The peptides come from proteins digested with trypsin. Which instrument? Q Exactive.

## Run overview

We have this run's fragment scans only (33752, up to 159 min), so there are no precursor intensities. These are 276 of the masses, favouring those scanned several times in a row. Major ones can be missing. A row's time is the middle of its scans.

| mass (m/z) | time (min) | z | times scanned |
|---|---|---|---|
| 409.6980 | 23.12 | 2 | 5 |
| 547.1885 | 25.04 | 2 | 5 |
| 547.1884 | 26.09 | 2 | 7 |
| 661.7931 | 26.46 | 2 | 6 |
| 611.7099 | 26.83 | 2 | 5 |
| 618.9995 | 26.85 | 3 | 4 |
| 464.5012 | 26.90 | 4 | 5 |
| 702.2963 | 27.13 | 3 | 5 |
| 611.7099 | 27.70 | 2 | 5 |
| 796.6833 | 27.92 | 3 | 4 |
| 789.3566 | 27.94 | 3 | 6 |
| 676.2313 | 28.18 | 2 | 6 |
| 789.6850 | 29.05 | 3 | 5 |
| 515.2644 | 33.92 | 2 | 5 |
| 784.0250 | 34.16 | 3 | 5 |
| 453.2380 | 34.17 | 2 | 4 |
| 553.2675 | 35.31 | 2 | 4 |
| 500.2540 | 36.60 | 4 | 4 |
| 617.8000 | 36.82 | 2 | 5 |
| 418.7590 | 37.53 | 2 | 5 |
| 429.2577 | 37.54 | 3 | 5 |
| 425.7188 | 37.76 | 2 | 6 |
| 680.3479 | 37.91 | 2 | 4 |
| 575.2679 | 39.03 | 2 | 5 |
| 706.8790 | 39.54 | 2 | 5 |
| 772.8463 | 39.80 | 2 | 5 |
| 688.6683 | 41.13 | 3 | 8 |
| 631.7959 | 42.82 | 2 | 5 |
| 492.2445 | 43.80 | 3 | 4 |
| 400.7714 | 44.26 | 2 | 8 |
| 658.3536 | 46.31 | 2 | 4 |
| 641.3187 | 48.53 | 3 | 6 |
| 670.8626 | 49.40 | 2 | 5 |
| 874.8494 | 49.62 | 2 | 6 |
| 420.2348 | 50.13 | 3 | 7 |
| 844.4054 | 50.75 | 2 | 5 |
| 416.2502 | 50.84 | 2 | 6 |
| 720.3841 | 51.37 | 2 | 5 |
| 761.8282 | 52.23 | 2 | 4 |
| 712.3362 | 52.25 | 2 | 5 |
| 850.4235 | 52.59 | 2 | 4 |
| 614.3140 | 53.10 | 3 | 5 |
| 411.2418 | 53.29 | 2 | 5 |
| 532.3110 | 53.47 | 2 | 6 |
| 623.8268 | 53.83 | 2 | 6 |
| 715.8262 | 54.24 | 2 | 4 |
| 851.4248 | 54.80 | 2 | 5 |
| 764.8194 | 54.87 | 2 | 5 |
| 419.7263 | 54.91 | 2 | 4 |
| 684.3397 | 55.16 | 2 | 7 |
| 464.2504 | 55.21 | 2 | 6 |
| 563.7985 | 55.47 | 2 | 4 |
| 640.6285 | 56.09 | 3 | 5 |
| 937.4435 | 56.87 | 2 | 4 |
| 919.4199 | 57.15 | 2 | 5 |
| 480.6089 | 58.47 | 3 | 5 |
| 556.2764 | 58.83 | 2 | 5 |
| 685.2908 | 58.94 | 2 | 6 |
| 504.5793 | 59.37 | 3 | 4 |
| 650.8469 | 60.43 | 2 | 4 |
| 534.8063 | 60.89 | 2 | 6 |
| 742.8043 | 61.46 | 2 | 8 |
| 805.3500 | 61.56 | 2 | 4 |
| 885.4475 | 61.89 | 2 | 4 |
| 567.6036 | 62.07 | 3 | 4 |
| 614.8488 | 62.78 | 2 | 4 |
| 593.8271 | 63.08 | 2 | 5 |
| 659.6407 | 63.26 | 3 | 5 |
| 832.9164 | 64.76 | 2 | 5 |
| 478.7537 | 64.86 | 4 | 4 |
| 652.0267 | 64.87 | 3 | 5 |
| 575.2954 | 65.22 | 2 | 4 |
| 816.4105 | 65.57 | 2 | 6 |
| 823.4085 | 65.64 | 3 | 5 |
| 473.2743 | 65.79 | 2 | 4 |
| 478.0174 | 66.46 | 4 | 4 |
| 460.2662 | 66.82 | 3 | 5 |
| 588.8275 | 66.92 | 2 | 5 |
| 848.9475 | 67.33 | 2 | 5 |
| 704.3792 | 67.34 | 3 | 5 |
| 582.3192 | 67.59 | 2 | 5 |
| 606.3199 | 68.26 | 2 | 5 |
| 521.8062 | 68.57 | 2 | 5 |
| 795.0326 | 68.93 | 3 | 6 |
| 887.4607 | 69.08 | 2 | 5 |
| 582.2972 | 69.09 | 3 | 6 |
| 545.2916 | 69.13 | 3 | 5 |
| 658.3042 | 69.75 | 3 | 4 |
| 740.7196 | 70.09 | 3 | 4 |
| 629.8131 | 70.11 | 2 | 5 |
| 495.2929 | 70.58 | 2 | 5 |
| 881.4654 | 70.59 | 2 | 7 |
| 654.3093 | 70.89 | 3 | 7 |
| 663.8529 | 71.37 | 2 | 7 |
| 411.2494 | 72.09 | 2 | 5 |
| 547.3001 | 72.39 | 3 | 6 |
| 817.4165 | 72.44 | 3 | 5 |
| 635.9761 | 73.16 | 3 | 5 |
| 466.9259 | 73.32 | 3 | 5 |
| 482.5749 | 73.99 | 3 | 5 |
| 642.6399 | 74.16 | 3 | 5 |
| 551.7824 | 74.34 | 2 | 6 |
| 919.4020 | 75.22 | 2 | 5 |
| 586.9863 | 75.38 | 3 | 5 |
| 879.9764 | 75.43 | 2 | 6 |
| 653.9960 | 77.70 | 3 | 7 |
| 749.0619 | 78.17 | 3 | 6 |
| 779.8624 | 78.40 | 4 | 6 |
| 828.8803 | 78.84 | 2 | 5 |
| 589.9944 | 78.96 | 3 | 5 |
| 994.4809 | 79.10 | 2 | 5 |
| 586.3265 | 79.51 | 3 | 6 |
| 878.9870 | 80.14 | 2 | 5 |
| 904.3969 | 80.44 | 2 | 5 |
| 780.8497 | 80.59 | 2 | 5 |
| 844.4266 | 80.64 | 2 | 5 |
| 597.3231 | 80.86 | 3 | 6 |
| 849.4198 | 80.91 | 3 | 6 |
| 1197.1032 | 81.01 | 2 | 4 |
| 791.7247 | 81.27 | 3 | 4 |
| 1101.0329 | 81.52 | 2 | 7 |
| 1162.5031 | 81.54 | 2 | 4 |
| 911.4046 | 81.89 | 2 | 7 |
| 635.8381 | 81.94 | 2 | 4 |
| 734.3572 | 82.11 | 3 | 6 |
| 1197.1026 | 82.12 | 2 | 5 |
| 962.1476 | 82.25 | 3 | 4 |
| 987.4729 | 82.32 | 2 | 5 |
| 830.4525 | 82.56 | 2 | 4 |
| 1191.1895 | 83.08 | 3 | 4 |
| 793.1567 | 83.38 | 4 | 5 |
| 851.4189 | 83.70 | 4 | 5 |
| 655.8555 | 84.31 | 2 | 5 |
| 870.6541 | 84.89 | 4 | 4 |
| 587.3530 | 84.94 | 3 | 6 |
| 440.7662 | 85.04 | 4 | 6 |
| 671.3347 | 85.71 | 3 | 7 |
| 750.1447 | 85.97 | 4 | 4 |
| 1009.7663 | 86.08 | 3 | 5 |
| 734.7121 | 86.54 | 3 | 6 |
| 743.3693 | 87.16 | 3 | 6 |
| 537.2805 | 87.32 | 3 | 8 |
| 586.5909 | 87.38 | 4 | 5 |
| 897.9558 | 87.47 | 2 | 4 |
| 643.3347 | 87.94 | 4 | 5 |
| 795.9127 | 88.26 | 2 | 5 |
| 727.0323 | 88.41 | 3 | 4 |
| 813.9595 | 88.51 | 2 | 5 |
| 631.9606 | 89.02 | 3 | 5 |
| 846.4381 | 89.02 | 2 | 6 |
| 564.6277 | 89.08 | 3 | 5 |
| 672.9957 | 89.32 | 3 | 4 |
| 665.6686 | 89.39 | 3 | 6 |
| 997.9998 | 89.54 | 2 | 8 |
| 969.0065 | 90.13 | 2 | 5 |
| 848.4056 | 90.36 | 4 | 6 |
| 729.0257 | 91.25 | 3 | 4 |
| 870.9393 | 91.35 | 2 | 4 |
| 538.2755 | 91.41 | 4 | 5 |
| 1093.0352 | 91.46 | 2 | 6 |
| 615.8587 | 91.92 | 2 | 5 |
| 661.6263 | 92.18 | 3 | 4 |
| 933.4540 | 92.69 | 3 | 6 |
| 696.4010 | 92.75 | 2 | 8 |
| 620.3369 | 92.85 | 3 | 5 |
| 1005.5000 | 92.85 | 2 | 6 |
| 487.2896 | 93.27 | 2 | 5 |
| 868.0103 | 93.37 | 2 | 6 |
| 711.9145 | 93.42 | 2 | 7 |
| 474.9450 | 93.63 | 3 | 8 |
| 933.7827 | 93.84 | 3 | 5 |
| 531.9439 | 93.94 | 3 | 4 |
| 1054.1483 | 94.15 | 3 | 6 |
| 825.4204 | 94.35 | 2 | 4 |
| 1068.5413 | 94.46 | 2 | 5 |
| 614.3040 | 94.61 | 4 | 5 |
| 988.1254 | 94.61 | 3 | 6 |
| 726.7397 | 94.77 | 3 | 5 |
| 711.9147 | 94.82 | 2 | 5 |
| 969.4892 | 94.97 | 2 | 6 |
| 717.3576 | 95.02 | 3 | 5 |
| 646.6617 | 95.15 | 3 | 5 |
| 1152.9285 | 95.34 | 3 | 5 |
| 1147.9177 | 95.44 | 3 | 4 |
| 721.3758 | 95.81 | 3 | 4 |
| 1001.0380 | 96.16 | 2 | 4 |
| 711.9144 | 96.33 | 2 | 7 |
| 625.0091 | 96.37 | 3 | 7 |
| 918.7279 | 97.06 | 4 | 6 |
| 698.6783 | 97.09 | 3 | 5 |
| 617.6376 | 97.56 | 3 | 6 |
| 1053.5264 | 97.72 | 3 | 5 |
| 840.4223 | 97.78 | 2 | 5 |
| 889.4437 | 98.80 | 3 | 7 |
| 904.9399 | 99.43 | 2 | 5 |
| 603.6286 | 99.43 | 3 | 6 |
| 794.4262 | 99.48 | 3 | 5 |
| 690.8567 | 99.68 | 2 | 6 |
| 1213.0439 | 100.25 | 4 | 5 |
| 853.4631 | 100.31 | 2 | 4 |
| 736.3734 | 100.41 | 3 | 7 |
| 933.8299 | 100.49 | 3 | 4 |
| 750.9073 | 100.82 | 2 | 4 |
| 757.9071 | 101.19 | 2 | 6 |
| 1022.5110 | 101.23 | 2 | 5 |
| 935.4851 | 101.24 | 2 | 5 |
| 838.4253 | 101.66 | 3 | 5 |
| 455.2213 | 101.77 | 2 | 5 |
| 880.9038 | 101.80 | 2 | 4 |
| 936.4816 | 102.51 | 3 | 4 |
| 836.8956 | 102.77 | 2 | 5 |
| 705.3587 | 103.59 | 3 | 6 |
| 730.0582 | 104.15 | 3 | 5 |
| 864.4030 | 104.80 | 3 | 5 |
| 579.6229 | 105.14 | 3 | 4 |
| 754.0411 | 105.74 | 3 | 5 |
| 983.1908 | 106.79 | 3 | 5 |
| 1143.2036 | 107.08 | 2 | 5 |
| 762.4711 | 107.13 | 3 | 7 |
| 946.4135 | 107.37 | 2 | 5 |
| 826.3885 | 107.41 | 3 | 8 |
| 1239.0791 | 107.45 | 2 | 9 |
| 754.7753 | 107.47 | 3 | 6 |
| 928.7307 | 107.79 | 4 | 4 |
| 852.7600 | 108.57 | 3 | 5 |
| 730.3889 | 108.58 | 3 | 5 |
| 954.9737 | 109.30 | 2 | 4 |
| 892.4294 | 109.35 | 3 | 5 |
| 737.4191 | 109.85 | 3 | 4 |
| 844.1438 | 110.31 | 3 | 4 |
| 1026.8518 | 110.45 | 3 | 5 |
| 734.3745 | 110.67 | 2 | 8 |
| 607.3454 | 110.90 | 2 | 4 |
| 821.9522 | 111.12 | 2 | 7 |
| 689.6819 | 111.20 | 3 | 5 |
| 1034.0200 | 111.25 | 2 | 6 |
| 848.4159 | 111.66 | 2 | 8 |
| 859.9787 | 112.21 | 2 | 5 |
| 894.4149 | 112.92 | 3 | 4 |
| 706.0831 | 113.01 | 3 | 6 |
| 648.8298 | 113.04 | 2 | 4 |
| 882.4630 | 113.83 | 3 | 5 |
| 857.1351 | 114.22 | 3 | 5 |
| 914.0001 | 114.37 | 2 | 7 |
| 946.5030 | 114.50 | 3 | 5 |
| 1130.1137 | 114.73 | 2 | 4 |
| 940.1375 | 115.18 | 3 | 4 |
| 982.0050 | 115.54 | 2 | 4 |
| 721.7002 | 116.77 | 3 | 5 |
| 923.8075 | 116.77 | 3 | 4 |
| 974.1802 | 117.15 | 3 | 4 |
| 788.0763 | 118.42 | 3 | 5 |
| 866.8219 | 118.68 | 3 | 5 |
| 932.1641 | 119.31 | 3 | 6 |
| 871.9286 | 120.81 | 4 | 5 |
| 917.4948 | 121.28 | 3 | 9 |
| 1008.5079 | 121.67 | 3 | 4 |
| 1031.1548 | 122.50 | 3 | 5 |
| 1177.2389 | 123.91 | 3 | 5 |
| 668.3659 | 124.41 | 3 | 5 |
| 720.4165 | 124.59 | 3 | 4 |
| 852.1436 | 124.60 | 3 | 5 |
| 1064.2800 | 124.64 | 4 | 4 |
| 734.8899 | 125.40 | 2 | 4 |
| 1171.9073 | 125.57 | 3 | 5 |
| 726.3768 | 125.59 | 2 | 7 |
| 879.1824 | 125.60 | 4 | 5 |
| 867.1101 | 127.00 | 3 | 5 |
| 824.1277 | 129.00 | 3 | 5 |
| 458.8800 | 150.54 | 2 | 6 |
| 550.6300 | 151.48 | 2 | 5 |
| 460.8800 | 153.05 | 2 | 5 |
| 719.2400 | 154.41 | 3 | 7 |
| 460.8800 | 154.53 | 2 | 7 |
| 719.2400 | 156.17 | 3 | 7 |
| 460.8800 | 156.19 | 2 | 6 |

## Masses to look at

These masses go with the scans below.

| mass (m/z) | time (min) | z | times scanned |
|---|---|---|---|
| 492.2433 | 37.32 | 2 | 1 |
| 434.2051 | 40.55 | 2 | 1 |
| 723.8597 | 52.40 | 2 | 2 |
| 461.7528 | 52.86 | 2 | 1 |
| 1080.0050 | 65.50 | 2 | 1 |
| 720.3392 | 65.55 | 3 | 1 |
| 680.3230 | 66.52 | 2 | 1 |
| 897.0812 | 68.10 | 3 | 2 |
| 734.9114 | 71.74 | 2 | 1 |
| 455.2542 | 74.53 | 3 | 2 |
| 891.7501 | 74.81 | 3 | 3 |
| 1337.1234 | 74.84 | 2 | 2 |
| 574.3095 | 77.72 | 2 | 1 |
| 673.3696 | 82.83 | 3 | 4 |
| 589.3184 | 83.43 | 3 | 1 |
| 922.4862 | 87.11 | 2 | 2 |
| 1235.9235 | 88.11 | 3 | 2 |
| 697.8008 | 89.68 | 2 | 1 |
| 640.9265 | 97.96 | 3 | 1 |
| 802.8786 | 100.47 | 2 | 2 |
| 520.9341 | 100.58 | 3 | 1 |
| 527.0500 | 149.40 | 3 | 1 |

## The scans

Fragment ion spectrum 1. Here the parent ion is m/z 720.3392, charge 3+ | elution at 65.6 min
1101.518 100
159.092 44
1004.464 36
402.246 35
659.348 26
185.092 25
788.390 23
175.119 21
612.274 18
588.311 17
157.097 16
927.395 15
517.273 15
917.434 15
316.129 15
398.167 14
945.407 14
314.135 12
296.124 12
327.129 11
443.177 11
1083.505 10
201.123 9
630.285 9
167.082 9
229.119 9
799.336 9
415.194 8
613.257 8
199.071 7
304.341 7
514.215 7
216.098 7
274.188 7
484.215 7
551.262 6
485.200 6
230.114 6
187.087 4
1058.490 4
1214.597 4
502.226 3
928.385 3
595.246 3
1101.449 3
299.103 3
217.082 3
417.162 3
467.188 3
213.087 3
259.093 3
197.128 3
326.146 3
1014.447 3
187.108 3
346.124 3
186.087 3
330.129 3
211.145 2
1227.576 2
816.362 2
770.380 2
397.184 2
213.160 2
Peptide: QTNASQWEIPSEEAADQVR
Certainty: firm
Peak annotations: int(PS-CO) at 157.097; W immonium at 159.092; int(PS-H2O) at 167.082; y1 at 175.119; int(PS) at 185.092; int(NA) at 186.087; int(SE-H2O) at 199.071; int(IP) at 211.145; b2-NH3 at 213.087; int(TN) at 216.098; int(SE) at 217.082; b2 at 230.114; int(EE) at 259.093; y2 at 274.188; int(PSE-H2O) at 296.124; int(PSE) at 314.135; int(WE) at 316.129; b3-H2O at 326.146; b3-NH3 at 327.129; int(EEA) at 330.129; int(SEE) at 346.124; b4-H2O at 397.184; b4-NH3 at 398.167; y3 at 402.246; b4 at 415.194; int(SEEA) at 417.162; int(PSEE) at 443.177; b5-H2O at 484.215; b5-NH3 at 485.200; b5 at 502.226; int(PSEEA) at 514.215; y4 at 517.273; y10^2 at 551.262; y5 at 588.311; b6-H2O at 612.274; b6-NH3 at 613.257; b6 at 630.285; y6 at 659.348; y7-H2O at 770.380; y7 at 788.390; b7-NH3 at 799.336; b7 at 816.362; y8 at 917.434; b8-H2O at 927.395; b8-NH3 at 928.385; b8 at 945.407; y9 at 1004.464; b9 at 1058.490; y10-H2O at 1083.505; y10 at 1101.518; y11 at 1214.597

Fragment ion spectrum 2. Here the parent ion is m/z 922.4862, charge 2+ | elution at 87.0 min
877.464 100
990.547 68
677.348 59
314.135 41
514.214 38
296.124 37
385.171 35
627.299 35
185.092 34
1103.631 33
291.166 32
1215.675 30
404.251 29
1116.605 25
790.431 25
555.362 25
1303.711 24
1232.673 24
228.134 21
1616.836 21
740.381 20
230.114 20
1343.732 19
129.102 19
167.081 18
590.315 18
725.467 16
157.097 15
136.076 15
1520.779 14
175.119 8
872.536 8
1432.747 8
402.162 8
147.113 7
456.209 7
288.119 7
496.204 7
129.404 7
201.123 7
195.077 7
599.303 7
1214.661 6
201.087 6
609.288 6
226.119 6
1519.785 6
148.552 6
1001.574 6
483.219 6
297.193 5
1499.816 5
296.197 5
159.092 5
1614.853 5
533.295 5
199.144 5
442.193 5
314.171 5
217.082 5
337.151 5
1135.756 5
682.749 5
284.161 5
Peptide: AGVPSEAELLSLSGELGSK
Certainty: firm
Peak annotations: y1-H2O at 129.102; y1 at 147.113; int(GV) at 157.097; int(PS-H2O) at 167.081; int(PS) at 185.092; int(EA) at 201.087; int(LS) at 201.123; int(SE) at 217.082; b3 at 228.134; int(VPS) at 284.161; int(SEA) at 288.119; y3 at 291.166; int(PSE-H2O) at 296.124; int(PSE) at 314.135; int(AEL) at 314.171; int(PSEA) at 385.171; y4 at 404.251; int(PSEAE) at 514.214; y5 at 533.295; y6 at 590.315; int(PSEAEL) at 627.299; y7 at 677.348; y8 at 790.431; y9 at 877.464; y10 at 990.547; y11 at 1103.631; y12-H2O at 1214.661; y12 at 1232.673; y13 at 1303.711; y14 at 1432.747; y15 at 1519.785; y16 at 1616.836

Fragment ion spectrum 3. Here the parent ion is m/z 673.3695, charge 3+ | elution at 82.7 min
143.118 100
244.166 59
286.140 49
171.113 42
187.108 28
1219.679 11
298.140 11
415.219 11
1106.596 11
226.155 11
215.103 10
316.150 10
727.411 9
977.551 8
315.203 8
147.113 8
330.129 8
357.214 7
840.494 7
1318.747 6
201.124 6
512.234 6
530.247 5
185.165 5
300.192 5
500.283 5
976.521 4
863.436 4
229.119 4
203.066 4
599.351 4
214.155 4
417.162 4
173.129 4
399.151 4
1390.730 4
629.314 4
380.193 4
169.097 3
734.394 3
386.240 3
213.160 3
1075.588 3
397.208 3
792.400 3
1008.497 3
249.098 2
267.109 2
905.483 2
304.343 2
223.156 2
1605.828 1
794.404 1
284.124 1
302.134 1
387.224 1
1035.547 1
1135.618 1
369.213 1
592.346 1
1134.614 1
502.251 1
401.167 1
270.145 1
Peptide: GLDVDSLVIEHIQVNAAPK
Certainty: firm
Peak annotations: a2 at 143.118; y1 at 147.113; int(AP) at 169.097; b2 at 171.113; int(SL-CO) at 173.129; int(LV-CO) at 185.165; int(DV-CO) at 187.108; int(SL) at 201.124; int(DS) at 203.066; int(LV) at 213.160; int(DV) at 215.103; y2-H2O at 226.155; int(LD) at 229.119; y2 at 244.166; int(EH-H2O) at 249.098; int(EH) at 267.109; int(VDS-H2O) at 284.124; b3 at 286.140; int(DSL-H2O) at 298.140; int(SLV) at 300.192; int(VDS) at 302.134; y3 at 315.203; int(DSL) at 316.150; int(DVD) at 330.129; y4-NH3 at 369.213; int(IEH) at 380.193; y4 at 386.240; int(VDSL) at 415.219; int(DVDS) at 417.162; y5 at 500.283; y6 at 599.351; y7 at 727.411; y8 at 840.494; y9 at 977.551; y10 at 1106.596; y11 at 1219.679; y12 at 1318.747

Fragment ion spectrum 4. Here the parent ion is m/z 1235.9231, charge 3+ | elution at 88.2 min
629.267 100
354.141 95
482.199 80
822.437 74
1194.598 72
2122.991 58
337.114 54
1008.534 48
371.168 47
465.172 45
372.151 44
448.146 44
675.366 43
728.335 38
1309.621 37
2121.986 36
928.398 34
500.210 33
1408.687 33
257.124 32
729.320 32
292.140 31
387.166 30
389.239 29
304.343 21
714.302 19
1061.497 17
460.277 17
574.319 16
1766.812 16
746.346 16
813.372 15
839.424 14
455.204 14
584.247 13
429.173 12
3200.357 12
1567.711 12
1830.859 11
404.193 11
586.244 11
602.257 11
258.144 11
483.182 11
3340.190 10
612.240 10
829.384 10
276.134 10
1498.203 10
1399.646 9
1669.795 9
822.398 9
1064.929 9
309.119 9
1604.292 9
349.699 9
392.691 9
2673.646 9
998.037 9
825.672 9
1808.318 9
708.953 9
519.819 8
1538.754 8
Peptide: ENQQFVSLNQEGPIPGHYMQVDGESVFTNALEK
Certainty: good
Peak annotations: int(QQ) at 257.124; y2-H2O at 258.144; int(QF) at 276.134; int(PGH) at 292.140; b3-H2O at 354.141; int(NQQ) at 371.168; b3 at 372.151; y3 at 389.239; int(QQF) at 404.193; int(NQEG) at 429.173; int(PGHY) at 455.204; y4 at 460.277; b4-H2O at 482.199; b4-NH3 at 483.182; b4 at 500.210; y5 at 574.319; int(PGHYM) at 586.244; b5-H2O at 629.267; y6 at 675.366; int(PGHYMQ) at 714.302; b6-H2O at 728.335; b6-NH3 at 729.320; b6 at 746.346; y7 at 822.437; y9 at 1008.534; y19^2 at 1061.497; y11 at 1194.598; y12 at 1309.621; y13 at 1408.687; y16 at 1830.859; y19 at 2121.986; y19+i at 2122.991

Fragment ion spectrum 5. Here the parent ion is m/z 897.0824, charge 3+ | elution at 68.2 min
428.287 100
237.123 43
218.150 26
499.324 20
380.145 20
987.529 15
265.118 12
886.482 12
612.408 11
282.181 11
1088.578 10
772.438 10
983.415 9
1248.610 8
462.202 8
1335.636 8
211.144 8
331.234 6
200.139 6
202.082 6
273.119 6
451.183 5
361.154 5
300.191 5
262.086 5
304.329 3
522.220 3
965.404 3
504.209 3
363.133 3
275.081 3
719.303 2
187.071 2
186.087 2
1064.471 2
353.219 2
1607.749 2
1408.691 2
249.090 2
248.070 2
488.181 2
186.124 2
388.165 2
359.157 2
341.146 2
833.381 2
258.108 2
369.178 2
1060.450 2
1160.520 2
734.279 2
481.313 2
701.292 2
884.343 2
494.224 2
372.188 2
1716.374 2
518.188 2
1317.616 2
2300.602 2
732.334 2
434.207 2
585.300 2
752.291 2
Peptide: TYDAATM[+15.9949]NVVSNASC[+57.0215]TTNC[+57.0215]LAPLAK
Certainty: firm
Peak annotations: int(NA) at 186.087; int(DA) at 187.071; y2-H2O at 200.139; int(SN) at 202.082; int(PL) at 211.144; y2 at 218.150; a2 at 237.123; int(SC[+57.0215]) at 248.070; int(TM[+15.9949]) at 249.090; int(DAA) at 258.108; int(M[+15.9949]N) at 262.086; b2 at 265.118; int(SNA) at 273.119; int(NC[+57.0215]) at 275.081; int(LAP) at 282.181; y3 at 331.234; int(APLA) at 353.219; int(DAAT) at 359.157; int(M[+15.9949]NV) at 361.154; int(TM[+15.9949]N) at 363.133; int(VSNA) at 372.188; b3 at 380.145; int(NC[+57.0215]L) at 388.165; y4 at 428.287; b4 at 451.183; int(TM[+15.9949]NV) at 462.202; a5 at 494.224; y5 at 499.324; b5-H2O at 504.209; b5 at 522.220; y6 at 612.408; b7-H2O at 752.291; y7 at 772.438; b8 at 884.343; y8 at 886.482; b9-H2O at 965.404; b9 at 983.415; y9 at 987.529; b10-H2O at 1064.471; y10 at 1088.578; y11 at 1248.610; y12 at 1335.636; y15 at 1607.749

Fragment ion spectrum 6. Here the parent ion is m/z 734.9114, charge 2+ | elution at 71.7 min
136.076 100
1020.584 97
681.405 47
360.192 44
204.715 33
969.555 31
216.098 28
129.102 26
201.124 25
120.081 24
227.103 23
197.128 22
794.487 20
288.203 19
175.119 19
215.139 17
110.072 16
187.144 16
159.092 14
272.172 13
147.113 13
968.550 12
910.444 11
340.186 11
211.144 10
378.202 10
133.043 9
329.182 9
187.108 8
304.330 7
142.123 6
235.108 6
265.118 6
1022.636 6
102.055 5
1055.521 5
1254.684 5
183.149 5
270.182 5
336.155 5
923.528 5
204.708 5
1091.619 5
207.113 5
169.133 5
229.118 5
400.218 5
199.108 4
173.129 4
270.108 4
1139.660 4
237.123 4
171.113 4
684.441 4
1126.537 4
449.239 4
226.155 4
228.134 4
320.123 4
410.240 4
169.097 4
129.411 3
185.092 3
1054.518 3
Peptide: ITYAPELPLAQPR
Certainty: firm
Peak annotations: E immonium at 102.055; Y immonium at 136.076; int(AP) at 169.097; y1 at 175.119; int(LP-CO) at 183.149; a2 at 187.144; b2-H2O at 197.128; int(PE-CO) at 199.108; int(YA-CO) at 207.113; int(LP) at 211.144; b2 at 215.139; int(PE) at 227.103; int(YA) at 235.108; int(TY-CO) at 237.123; int(TY) at 265.118; y2 at 272.172; int(TYA) at 336.155; int(PEL) at 340.186; b3-H2O at 360.192; b3 at 378.202; int(PLAQ) at 410.240; b4 at 449.239; y6 at 681.405; y7 at 794.487; y8 at 923.528; y9 at 1020.584; y10 at 1091.619; y11 at 1254.684

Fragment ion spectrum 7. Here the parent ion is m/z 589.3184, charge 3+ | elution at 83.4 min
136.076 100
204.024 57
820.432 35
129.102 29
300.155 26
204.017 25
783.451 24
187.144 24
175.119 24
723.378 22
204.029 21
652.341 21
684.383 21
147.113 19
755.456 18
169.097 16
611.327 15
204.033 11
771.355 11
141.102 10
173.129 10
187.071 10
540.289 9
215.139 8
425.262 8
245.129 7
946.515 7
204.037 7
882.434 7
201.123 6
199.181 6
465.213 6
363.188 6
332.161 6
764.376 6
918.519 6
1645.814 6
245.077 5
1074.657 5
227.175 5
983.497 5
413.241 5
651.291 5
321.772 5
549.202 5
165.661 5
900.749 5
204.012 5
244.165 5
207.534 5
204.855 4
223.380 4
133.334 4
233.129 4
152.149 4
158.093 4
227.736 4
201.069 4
Peptide: DRWIIVYPAYLNSR
Certainty: good
Peak annotations: Y immonium at 136.076; y1-NH3 at 158.093; y1 at 175.119; int(YPA) at 332.161; y5 at 652.341; b5 at 684.383; y6 at 723.378; a6 at 755.456; b6 at 783.451; y7 at 820.432; a7 at 918.519; b7 at 946.515; y8 at 983.497

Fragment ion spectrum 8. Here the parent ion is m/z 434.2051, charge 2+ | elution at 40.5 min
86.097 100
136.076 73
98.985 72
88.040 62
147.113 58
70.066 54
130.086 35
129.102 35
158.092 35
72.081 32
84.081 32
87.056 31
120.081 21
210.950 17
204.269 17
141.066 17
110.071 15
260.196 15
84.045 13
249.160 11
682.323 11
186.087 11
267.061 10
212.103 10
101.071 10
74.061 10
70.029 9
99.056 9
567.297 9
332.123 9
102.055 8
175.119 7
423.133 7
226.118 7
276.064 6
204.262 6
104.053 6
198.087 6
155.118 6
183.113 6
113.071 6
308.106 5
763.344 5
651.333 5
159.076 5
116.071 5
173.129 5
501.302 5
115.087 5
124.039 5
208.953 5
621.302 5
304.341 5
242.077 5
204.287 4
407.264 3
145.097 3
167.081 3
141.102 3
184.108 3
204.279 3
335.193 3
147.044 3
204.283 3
Peptide: NADC[+57.0215]FIK
Certainty: good
Peak annotations: K-NH3 immonium at 84.081; L/I immonium at 86.097; a1 at 87.056; D immonium at 88.040; F immonium at 120.081; y1-H2O at 129.102; y1-NH3 at 130.086; y1 at 147.113; a2 at 158.092; b2 at 186.087; y2 at 260.196; y3 at 407.264; int(DC[+57.0215]F) at 423.133; y4 at 567.297; y5 at 682.323

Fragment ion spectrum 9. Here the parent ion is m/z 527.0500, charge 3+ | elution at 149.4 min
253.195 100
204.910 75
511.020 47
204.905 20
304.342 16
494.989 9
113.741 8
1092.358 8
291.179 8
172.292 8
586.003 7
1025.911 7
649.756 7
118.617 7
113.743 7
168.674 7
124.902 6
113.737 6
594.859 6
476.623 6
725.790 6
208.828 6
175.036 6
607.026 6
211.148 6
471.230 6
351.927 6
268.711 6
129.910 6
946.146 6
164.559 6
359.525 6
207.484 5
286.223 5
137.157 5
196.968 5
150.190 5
Peptide: unidentified

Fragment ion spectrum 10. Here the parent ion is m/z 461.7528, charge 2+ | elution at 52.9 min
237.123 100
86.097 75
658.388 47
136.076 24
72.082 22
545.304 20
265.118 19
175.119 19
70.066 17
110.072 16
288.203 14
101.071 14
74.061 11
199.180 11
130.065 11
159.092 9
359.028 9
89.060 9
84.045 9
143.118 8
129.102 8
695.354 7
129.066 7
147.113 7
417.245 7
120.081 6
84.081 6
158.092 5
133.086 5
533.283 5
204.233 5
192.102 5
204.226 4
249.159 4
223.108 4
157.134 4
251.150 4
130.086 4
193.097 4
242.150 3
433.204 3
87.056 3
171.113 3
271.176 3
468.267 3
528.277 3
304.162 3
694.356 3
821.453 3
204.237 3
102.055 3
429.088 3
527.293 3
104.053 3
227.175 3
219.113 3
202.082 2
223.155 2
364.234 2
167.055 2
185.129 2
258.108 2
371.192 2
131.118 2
Peptide: TYLQELR
Certainty: firm
Peak annotations: a1 at 74.061; E-H2O immonium at 84.045; L/I immonium at 86.097; Q immonium at 101.071; E immonium at 102.055; Y immonium at 136.076; y1-NH3 at 158.092; y1 at 175.119; a2 at 237.123; int(LQ) at 242.150; int(QE) at 258.108; b2 at 265.118; y2-NH3 at 271.176; y2 at 288.203; int(LQE) at 371.192; y3 at 417.245; y4-H2O at 527.293; y4-NH3 at 528.277; y4 at 545.304; y5 at 658.388; y6 at 821.453

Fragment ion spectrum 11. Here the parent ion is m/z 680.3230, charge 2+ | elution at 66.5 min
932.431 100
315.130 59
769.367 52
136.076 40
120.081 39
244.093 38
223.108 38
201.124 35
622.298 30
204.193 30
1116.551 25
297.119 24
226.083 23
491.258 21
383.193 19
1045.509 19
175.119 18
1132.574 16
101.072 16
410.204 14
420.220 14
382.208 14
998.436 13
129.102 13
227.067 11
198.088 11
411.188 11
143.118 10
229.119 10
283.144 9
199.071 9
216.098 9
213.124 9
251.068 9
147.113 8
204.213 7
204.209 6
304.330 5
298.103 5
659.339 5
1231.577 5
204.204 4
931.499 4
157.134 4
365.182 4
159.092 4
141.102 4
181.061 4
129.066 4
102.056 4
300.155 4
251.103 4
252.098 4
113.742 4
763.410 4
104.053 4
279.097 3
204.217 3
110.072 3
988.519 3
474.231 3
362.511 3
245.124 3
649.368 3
Peptide: QDAIYFMAGTSR
Certainty: firm
Peak annotations: a1 at 101.072; M immonium at 104.053; F immonium at 120.081; int(AG) at 129.066; Y immonium at 136.076; y1 at 175.119; a2 at 216.098; b2-H2O at 226.083; b2-NH3 at 227.067; b2 at 244.093; y2-NH3 at 245.124; b3-H2O at 297.119; b3-NH3 at 298.103; int(DAI) at 300.155; b3 at 315.130; b4-H2O at 410.204; b4-NH3 at 411.188; y4 at 420.220; y5-NH3 at 474.231; y5 at 491.258; y6 at 622.298; y7 at 769.367; y8 at 932.431; y9 at 1045.509; y10 at 1116.551; y11 at 1231.577

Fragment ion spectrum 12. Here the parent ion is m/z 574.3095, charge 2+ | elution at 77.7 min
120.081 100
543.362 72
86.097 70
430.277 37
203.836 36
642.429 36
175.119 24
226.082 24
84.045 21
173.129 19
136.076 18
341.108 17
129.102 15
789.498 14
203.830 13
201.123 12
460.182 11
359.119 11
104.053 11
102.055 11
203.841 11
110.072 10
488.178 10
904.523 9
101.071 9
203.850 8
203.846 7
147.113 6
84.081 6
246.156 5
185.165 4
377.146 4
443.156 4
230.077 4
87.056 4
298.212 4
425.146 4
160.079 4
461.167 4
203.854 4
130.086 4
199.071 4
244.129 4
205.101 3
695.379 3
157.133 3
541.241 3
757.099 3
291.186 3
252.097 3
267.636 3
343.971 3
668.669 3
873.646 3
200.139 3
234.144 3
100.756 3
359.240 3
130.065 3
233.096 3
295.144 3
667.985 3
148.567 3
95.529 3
Peptide: ENDFVLALAR
Certainty: firm
Peak annotations: E-H2O immonium at 84.045; L/I immonium at 86.097; N immonium at 87.056; a1 at 102.055; F immonium at 120.081; y1 at 175.119; b2-H2O at 226.082; int(ND) at 230.077; y2 at 246.156; int(LAL) at 298.212; b3-H2O at 341.108; b3 at 359.119; y3 at 359.240; int(NDF) at 377.146; y4 at 430.277; b4-H2O at 488.178; y5 at 543.362; y6 at 642.429; y7 at 789.498; y8 at 904.523

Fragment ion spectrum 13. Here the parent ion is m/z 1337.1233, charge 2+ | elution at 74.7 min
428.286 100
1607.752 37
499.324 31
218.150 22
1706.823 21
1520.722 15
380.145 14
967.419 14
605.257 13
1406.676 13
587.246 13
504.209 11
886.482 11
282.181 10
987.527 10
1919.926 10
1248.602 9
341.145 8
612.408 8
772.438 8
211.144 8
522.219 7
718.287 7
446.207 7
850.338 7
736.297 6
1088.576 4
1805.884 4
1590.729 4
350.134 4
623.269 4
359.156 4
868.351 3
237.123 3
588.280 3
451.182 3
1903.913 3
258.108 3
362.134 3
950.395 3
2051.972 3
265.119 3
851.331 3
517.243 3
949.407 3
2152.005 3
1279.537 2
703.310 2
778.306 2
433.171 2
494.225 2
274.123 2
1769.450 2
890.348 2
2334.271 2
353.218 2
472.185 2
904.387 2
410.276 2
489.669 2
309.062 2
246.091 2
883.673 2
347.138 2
Against scan 5, the neutral mass is about 15.99 Da lighter. Recurring here: scan 5's y5, y6, y7, y8, y9, y10, y11 and y15. Shifted by that mass: scan 5's b8 to 868.351, b9 to 967.419.
Peptide: TYDAATMNVVSNASC[+57.0215]TTNC[+57.0215]LAPLAK
Certainty: firm
Peak annotations: int(PL) at 211.144; y2 at 218.150; a2 at 237.123; int(MN) at 246.091; int(DAA) at 258.108; b2 at 265.119; int(C[+57.0215]L) at 274.123; int(LAP) at 282.181; int(TMN) at 347.138; int(YDA) at 350.134; int(APLA) at 353.218; int(DAAT) at 359.156; b3-H2O at 362.134; b3 at 380.145; y4-H2O at 410.276; y4 at 428.286; b4-H2O at 433.171; int(TMNV) at 446.207; b4 at 451.182; a5 at 494.225; y5 at 499.324; b5-H2O at 504.209; b5 at 522.219; b6-H2O at 605.257; y6 at 612.408; b6 at 623.269; b7-H2O at 736.297; y7 at 772.438; b8-H2O at 850.338; b8-NH3 at 851.331; b8 at 868.351; y8 at 886.482; b9-H2O at 949.407; b9-NH3 at 950.395; b9 at 967.419; y9 at 987.527; y10 at 1088.576; y11 at 1248.602; y13 at 1406.676; y14 at 1520.722; y15-NH3 at 1590.729; y15 at 1607.752; y16 at 1706.823; y17 at 1805.884; y18 at 1919.926; y20 at 2152.005

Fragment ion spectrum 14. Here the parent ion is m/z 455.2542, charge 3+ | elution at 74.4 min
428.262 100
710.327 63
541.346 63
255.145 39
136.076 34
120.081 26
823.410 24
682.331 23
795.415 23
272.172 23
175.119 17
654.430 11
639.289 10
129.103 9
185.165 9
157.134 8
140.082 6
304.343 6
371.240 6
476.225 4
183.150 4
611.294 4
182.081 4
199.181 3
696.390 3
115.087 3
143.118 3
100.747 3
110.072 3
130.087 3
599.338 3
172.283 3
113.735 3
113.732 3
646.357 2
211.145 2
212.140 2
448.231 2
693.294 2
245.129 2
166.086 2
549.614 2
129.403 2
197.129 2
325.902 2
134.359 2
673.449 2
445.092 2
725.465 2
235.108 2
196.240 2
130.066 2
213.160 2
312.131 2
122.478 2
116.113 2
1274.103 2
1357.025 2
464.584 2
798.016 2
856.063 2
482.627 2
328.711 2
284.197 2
Peptide: GRDFYAILGVPR
Certainty: firm
Peak annotations: F immonium at 120.081; Y immonium at 136.076; y1 at 175.119; int(VP) at 197.129; int(YA) at 235.108; y2-NH3 at 255.145; y2 at 272.172; int(ILG) at 284.197; b3-NH3 at 312.131; y3 at 371.240; y4 at 428.262; a4 at 448.231; b4 at 476.225; y5 at 541.346; a5 at 611.294; b5 at 639.289; y6 at 654.430; a6 at 682.331; b6-NH3 at 693.294; b6 at 710.327; y7 at 725.465; a7 at 795.415; b7 at 823.410

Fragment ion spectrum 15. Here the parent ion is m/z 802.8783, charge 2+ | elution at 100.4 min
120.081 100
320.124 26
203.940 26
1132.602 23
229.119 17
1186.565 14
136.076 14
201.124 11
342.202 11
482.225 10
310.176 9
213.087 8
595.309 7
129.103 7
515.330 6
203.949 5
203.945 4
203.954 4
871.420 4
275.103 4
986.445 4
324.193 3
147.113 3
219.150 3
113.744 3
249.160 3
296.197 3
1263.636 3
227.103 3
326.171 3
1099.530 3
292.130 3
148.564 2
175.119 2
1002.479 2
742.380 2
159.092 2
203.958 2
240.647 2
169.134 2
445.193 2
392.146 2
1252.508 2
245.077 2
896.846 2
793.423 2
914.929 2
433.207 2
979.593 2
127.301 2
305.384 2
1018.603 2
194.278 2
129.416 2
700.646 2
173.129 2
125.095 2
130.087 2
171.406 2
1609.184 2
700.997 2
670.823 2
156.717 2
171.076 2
Peptide: DGFVSLDEFLGDYK
Certainty: firm
Peak annotations: F immonium at 120.081; y1-H2O at 129.103; y1-NH3 at 130.087; Y immonium at 136.076; y1 at 147.113; int(SL-CO) at 173.129; int(SL) at 201.124; int(LD) at 229.119; int(DE) at 245.077; a3 at 292.130; y2 at 310.176; b3 at 320.124; int(DEF) at 392.146; int(FLGD) at 433.207; int(SLDE) at 445.193; y4 at 482.225; y5 at 595.309; y6 at 742.380; y7 at 871.420; y8 at 986.445; y9 at 1099.530; y10 at 1186.565

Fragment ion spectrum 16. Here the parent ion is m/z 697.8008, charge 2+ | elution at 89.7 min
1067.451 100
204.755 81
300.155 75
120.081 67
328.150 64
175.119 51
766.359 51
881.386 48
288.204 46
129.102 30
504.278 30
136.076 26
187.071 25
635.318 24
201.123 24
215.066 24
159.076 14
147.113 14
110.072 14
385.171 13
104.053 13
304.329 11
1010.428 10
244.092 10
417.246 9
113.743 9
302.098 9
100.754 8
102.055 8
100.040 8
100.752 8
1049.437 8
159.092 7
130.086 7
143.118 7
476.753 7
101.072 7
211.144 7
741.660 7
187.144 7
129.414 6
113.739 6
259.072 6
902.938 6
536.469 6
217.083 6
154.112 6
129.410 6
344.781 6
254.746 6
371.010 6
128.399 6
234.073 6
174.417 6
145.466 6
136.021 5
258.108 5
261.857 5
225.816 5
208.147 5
Peptide: [+42.0106]-GDIGEDMMSELR
Certainty: firm
Peak annotations: b1 at 100.040; E immonium at 102.055; M immonium at 104.053; y1 at 175.119; a2 at 187.071; b2 at 215.066; int(SE) at 217.083; y2 at 288.204; a3 at 300.155; int(GED) at 302.098; b3 at 328.150; b4 at 385.171; y3 at 417.246; y4 at 504.278; y5 at 635.318; y6 at 766.359; y7 at 881.386; y8 at 1010.428; y9-H2O at 1049.437; y9 at 1067.451

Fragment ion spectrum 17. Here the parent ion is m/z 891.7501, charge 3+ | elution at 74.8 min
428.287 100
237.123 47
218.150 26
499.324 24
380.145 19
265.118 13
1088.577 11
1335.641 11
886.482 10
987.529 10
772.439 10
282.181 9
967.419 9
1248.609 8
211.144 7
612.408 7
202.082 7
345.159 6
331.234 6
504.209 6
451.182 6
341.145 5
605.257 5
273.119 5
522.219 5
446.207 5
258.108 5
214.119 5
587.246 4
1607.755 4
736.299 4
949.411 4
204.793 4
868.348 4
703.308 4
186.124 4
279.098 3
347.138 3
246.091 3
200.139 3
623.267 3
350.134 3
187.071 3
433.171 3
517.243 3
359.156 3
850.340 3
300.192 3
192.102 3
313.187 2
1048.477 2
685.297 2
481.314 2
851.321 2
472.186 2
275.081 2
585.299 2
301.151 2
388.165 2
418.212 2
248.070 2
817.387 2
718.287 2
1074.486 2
The same neutral mass as scan 13, at another charge and at about the same time. Shared peaks include scan 13's y5, y6, y7, y8, y9, y10, y11 and y15.
Peptide: TYDAATMNVVSNASC[+57.0215]TTNC[+57.0215]LAPLAK
Certainty: firm
Peak annotations: int(NV-CO) at 186.124; int(DA) at 187.071; y2-H2O at 200.139; int(SN) at 202.082; int(PL) at 211.144; int(NV) at 214.119; y2 at 218.150; a2 at 237.123; int(MN) at 246.091; int(SC[+57.0215]) at 248.070; int(DAA) at 258.108; b2 at 265.118; int(SNA) at 273.119; int(NC[+57.0215]) at 275.081; int(YD) at 279.098; int(LAP) at 282.181; int(VSN) at 301.151; int(NVV) at 313.187; y3 at 331.234; int(MNV) at 345.159; int(TMN) at 347.138; int(YDA) at 350.134; int(DAAT) at 359.156; b3 at 380.145; int(NC[+57.0215]L) at 388.165; y4 at 428.287; b4-H2O at 433.171; int(TMNV) at 446.207; b4 at 451.182; y5 at 499.324; b5-H2O at 504.209; b5 at 522.219; b6-H2O at 605.257; y6 at 612.408; b6 at 623.267; b7-H2O at 736.299; y7 at 772.439; b8-H2O at 850.340; b8-NH3 at 851.321; b8 at 868.348; y8 at 886.482; b9-H2O at 949.411; b9 at 967.419; y9 at 987.529; b10-H2O at 1048.477; y10 at 1088.577; y11 at 1248.609; y12 at 1335.641; y15 at 1607.755

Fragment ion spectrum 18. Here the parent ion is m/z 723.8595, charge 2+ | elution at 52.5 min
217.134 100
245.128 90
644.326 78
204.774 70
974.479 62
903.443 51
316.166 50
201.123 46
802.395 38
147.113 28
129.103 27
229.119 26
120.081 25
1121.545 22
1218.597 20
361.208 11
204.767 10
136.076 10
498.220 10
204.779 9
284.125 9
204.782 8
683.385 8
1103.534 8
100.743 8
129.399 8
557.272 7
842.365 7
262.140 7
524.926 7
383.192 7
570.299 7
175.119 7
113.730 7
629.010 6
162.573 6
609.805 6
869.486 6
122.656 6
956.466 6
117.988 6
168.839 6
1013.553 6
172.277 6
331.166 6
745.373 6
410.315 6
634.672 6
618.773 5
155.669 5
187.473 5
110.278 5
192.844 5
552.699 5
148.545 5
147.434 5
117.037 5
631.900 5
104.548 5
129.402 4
Peptide: VEPFATGTPGEVDK
Certainty: firm
Peak annotations: F immonium at 120.081; y1-H2O at 129.103; y1 at 147.113; a2 at 201.123; int(PF-CO) at 217.134; b2 at 229.119; int(PF) at 245.128; y2 at 262.140; int(PGE) at 284.125; int(PFA) at 316.166; y3 at 361.208; int(PGEV) at 383.192; int(PGEVD) at 498.220; y12^2 at 609.805; y6 at 644.326; y7 at 745.373; y8 at 802.395; y9 at 903.443; y10-H2O at 956.466; y10 at 974.479; y11-H2O at 1103.534; y11 at 1121.545; y12 at 1218.597
Likely interfering peptide: RGDQLLSVNGVSVEGENHEK (3+, m/z 723.03): b5 at 570.299; b6 at 683.385; y7 at 842.365; b8 at 869.486

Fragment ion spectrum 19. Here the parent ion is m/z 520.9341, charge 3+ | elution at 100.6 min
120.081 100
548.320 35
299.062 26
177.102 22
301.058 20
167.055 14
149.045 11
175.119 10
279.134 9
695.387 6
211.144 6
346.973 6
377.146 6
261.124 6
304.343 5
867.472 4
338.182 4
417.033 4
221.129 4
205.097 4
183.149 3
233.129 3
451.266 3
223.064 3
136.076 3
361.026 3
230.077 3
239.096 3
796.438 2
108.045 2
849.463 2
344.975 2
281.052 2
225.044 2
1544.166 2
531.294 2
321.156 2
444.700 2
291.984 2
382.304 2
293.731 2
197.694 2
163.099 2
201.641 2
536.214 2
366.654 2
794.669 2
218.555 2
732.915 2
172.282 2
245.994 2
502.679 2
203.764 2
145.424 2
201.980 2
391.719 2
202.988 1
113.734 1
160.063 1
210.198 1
Peptide: GFNDFIATFPLYR
Certainty: firm
Peak annotations: F immonium at 120.081; Y immonium at 136.076; y1 at 175.119; a2 at 177.102; int(PL-CO) at 183.149; b2 at 205.097; int(PL) at 211.144; int(ND) at 230.077; y2-NH3 at 321.156; y2 at 338.182; int(FND) at 377.146; y3 at 451.266; y4-NH3 at 531.294; y4 at 548.320; y5 at 695.387; y6 at 796.438; y7-H2O at 849.463; y7 at 867.472

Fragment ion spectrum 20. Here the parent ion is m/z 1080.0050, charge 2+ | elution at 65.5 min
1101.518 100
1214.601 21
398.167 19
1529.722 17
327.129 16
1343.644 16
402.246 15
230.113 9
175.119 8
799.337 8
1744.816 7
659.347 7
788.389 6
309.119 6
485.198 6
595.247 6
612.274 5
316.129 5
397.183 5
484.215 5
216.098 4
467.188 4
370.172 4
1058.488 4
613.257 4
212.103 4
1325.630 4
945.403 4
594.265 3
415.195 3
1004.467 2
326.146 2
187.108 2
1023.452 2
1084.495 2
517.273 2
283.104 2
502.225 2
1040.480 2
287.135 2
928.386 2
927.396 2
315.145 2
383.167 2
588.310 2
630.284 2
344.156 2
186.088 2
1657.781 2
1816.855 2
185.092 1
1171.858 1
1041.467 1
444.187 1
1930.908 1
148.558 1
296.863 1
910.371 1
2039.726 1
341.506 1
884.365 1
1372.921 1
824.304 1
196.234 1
The same neutral mass as scan 1, in a different charge state and at about the same time. Shared peaks include scan 1's y3, y4, y5, y6, y7, y9, y10 and y11.
Peptide: QTNASQWEIPSEEAADQVR
Certainty: firm
Peak annotations: y1 at 175.119; int(PS) at 185.092; int(NA) at 186.088; b2-H2O at 212.103; int(TN) at 216.098; b2 at 230.113; int(TNA) at 287.135; int(QW) at 315.145; int(WE) at 316.129; b3-H2O at 326.146; b3-NH3 at 327.129; b3 at 344.156; b4-H2O at 397.183; b4-NH3 at 398.167; y3 at 402.246; b4 at 415.195; int(QWE) at 444.187; b5-H2O at 484.215; b5-NH3 at 485.198; b5 at 502.225; y4 at 517.273; y5 at 588.310; b6-H2O at 612.274; b6-NH3 at 613.257; b6 at 630.284; y6 at 659.347; y7 at 788.389; b7-NH3 at 799.337; b8-H2O at 927.396; b8-NH3 at 928.386; b8 at 945.403; y9 at 1004.467; b9-H2O at 1040.480; b9-NH3 at 1041.467; b9 at 1058.488; y10-NH3 at 1084.495; y10 at 1101.518; y11 at 1214.601; y12-H2O at 1325.630; y12 at 1343.644; y13 at 1529.722; y14 at 1657.781; y15 at 1744.816

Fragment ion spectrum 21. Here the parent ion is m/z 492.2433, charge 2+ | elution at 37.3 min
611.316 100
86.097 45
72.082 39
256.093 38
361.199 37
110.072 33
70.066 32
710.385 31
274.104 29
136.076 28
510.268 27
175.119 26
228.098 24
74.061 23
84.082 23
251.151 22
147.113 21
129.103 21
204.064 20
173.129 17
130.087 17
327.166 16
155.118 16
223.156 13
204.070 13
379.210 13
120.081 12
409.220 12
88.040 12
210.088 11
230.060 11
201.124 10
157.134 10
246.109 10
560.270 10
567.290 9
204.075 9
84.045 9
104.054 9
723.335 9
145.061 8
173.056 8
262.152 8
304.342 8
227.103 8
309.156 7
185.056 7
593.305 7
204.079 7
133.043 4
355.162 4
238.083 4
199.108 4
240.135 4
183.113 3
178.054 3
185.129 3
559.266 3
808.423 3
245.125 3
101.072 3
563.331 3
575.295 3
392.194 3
Peptide: DGTVTTFSR
Certainty: firm
Peak annotations: V immonium at 72.082; T immonium at 74.061; a1 at 88.040; F immonium at 120.081; a2 at 145.061; b2 at 173.056; y1 at 175.119; y2-NH3 at 245.125; a3 at 246.109; b3-H2O at 256.093; y2 at 262.152; b3 at 274.104; b4-H2O at 355.162; y3-NH3 at 392.194; y3 at 409.220; y4 at 510.268; y5-H2O at 593.305; y5 at 611.316; y6 at 710.385

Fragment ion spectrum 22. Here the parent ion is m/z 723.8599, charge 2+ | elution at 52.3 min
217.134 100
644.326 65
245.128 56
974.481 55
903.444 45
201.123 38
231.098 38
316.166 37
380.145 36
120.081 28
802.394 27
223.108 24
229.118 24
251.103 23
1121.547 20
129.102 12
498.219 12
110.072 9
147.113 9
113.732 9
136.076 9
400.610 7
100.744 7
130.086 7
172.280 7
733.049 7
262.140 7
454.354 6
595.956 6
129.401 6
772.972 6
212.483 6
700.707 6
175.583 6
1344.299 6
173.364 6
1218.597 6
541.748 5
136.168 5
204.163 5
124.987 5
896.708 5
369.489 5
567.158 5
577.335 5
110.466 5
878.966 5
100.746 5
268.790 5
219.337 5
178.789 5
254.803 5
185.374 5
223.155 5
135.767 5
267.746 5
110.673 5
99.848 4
The same precursor as scan 18 and at about the same time. Shared peaks include scan 18's y1, y2, y6, y8, y9, y10, y11 and y12.
Peptide: VEPFATGTPGEVDK
Certainty: firm
Peak annotations: F immonium at 120.081; y1-H2O at 129.102; y1-NH3 at 130.086; y1 at 147.113; a2 at 201.123; b2 at 229.118; y2 at 262.140; int(PFA) at 316.166; int(PGEVD) at 498.219; y6 at 644.326; y8 at 802.394; y9 at 903.444; y10 at 974.481; y11 at 1121.547; y12 at 1218.597

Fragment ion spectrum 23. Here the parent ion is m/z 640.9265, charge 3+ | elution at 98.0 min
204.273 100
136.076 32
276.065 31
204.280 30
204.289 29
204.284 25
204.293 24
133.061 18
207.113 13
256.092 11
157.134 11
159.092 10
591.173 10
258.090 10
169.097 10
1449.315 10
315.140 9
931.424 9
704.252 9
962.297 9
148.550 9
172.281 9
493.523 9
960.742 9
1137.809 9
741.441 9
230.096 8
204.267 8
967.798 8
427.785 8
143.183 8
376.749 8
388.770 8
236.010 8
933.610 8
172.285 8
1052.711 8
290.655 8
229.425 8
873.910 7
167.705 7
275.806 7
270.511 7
Peptide: DC[+57.0215]AEDIPC[+57.0215]LFFDC[+57.0215]MK
Certainty: tentative
Peak annotations: b2 at 276.065; b5 at 591.173; b6 at 704.252

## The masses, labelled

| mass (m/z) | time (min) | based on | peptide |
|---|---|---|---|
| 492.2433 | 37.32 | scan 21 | DGTVTTFSR |
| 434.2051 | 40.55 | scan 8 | NADC[+57.0215]FIK |
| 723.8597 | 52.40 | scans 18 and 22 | VEPFATGTPGEVDK |
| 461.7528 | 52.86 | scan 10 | TYLQELR |
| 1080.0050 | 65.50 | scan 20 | QTNASQWEIPSEEAADQVR |
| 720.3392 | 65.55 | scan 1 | QTNASQWEIPSEEAADQVR |
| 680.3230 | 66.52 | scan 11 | QDAIYFMAGTSR |
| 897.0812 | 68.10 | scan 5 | TYDAATM[+15.9949]NVVSNASC[+57.0215]TTNC[+57.0215]LAPLAK |
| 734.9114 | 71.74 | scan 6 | ITYAPELPLAQPR |
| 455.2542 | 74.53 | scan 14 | GRDFYAILGVPR |
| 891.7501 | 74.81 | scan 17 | TYDAATMNVVSNASC[+57.0215]TTNC[+57.0215]LAPLAK |
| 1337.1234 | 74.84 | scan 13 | TYDAATMNVVSNASC[+57.0215]TTNC[+57.0215]LAPLAK |
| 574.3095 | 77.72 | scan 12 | ENDFVLALAR |
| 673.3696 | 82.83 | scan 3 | GLDVDSLVIEHIQVNAAPK |
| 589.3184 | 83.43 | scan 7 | DRWIIVYPAYLNSR |
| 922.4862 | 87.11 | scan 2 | AGVPSEAELLSLSGELGSK |
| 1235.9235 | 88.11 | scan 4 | ENQQFVSLNQEGPIPGHYMQVDGESVFTNALEK |
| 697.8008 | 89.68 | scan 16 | [+42.0106]-GDIGEDMMSELR |
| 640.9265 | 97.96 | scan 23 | DC[+57.0215]AEDIPC[+57.0215]LFFDC[+57.0215]MK (uncertain) |
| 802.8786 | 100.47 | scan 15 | DGFVSLDEFLGDYK |
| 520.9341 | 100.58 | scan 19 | GFNDFIATFPLYR |
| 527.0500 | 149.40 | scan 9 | unassigned |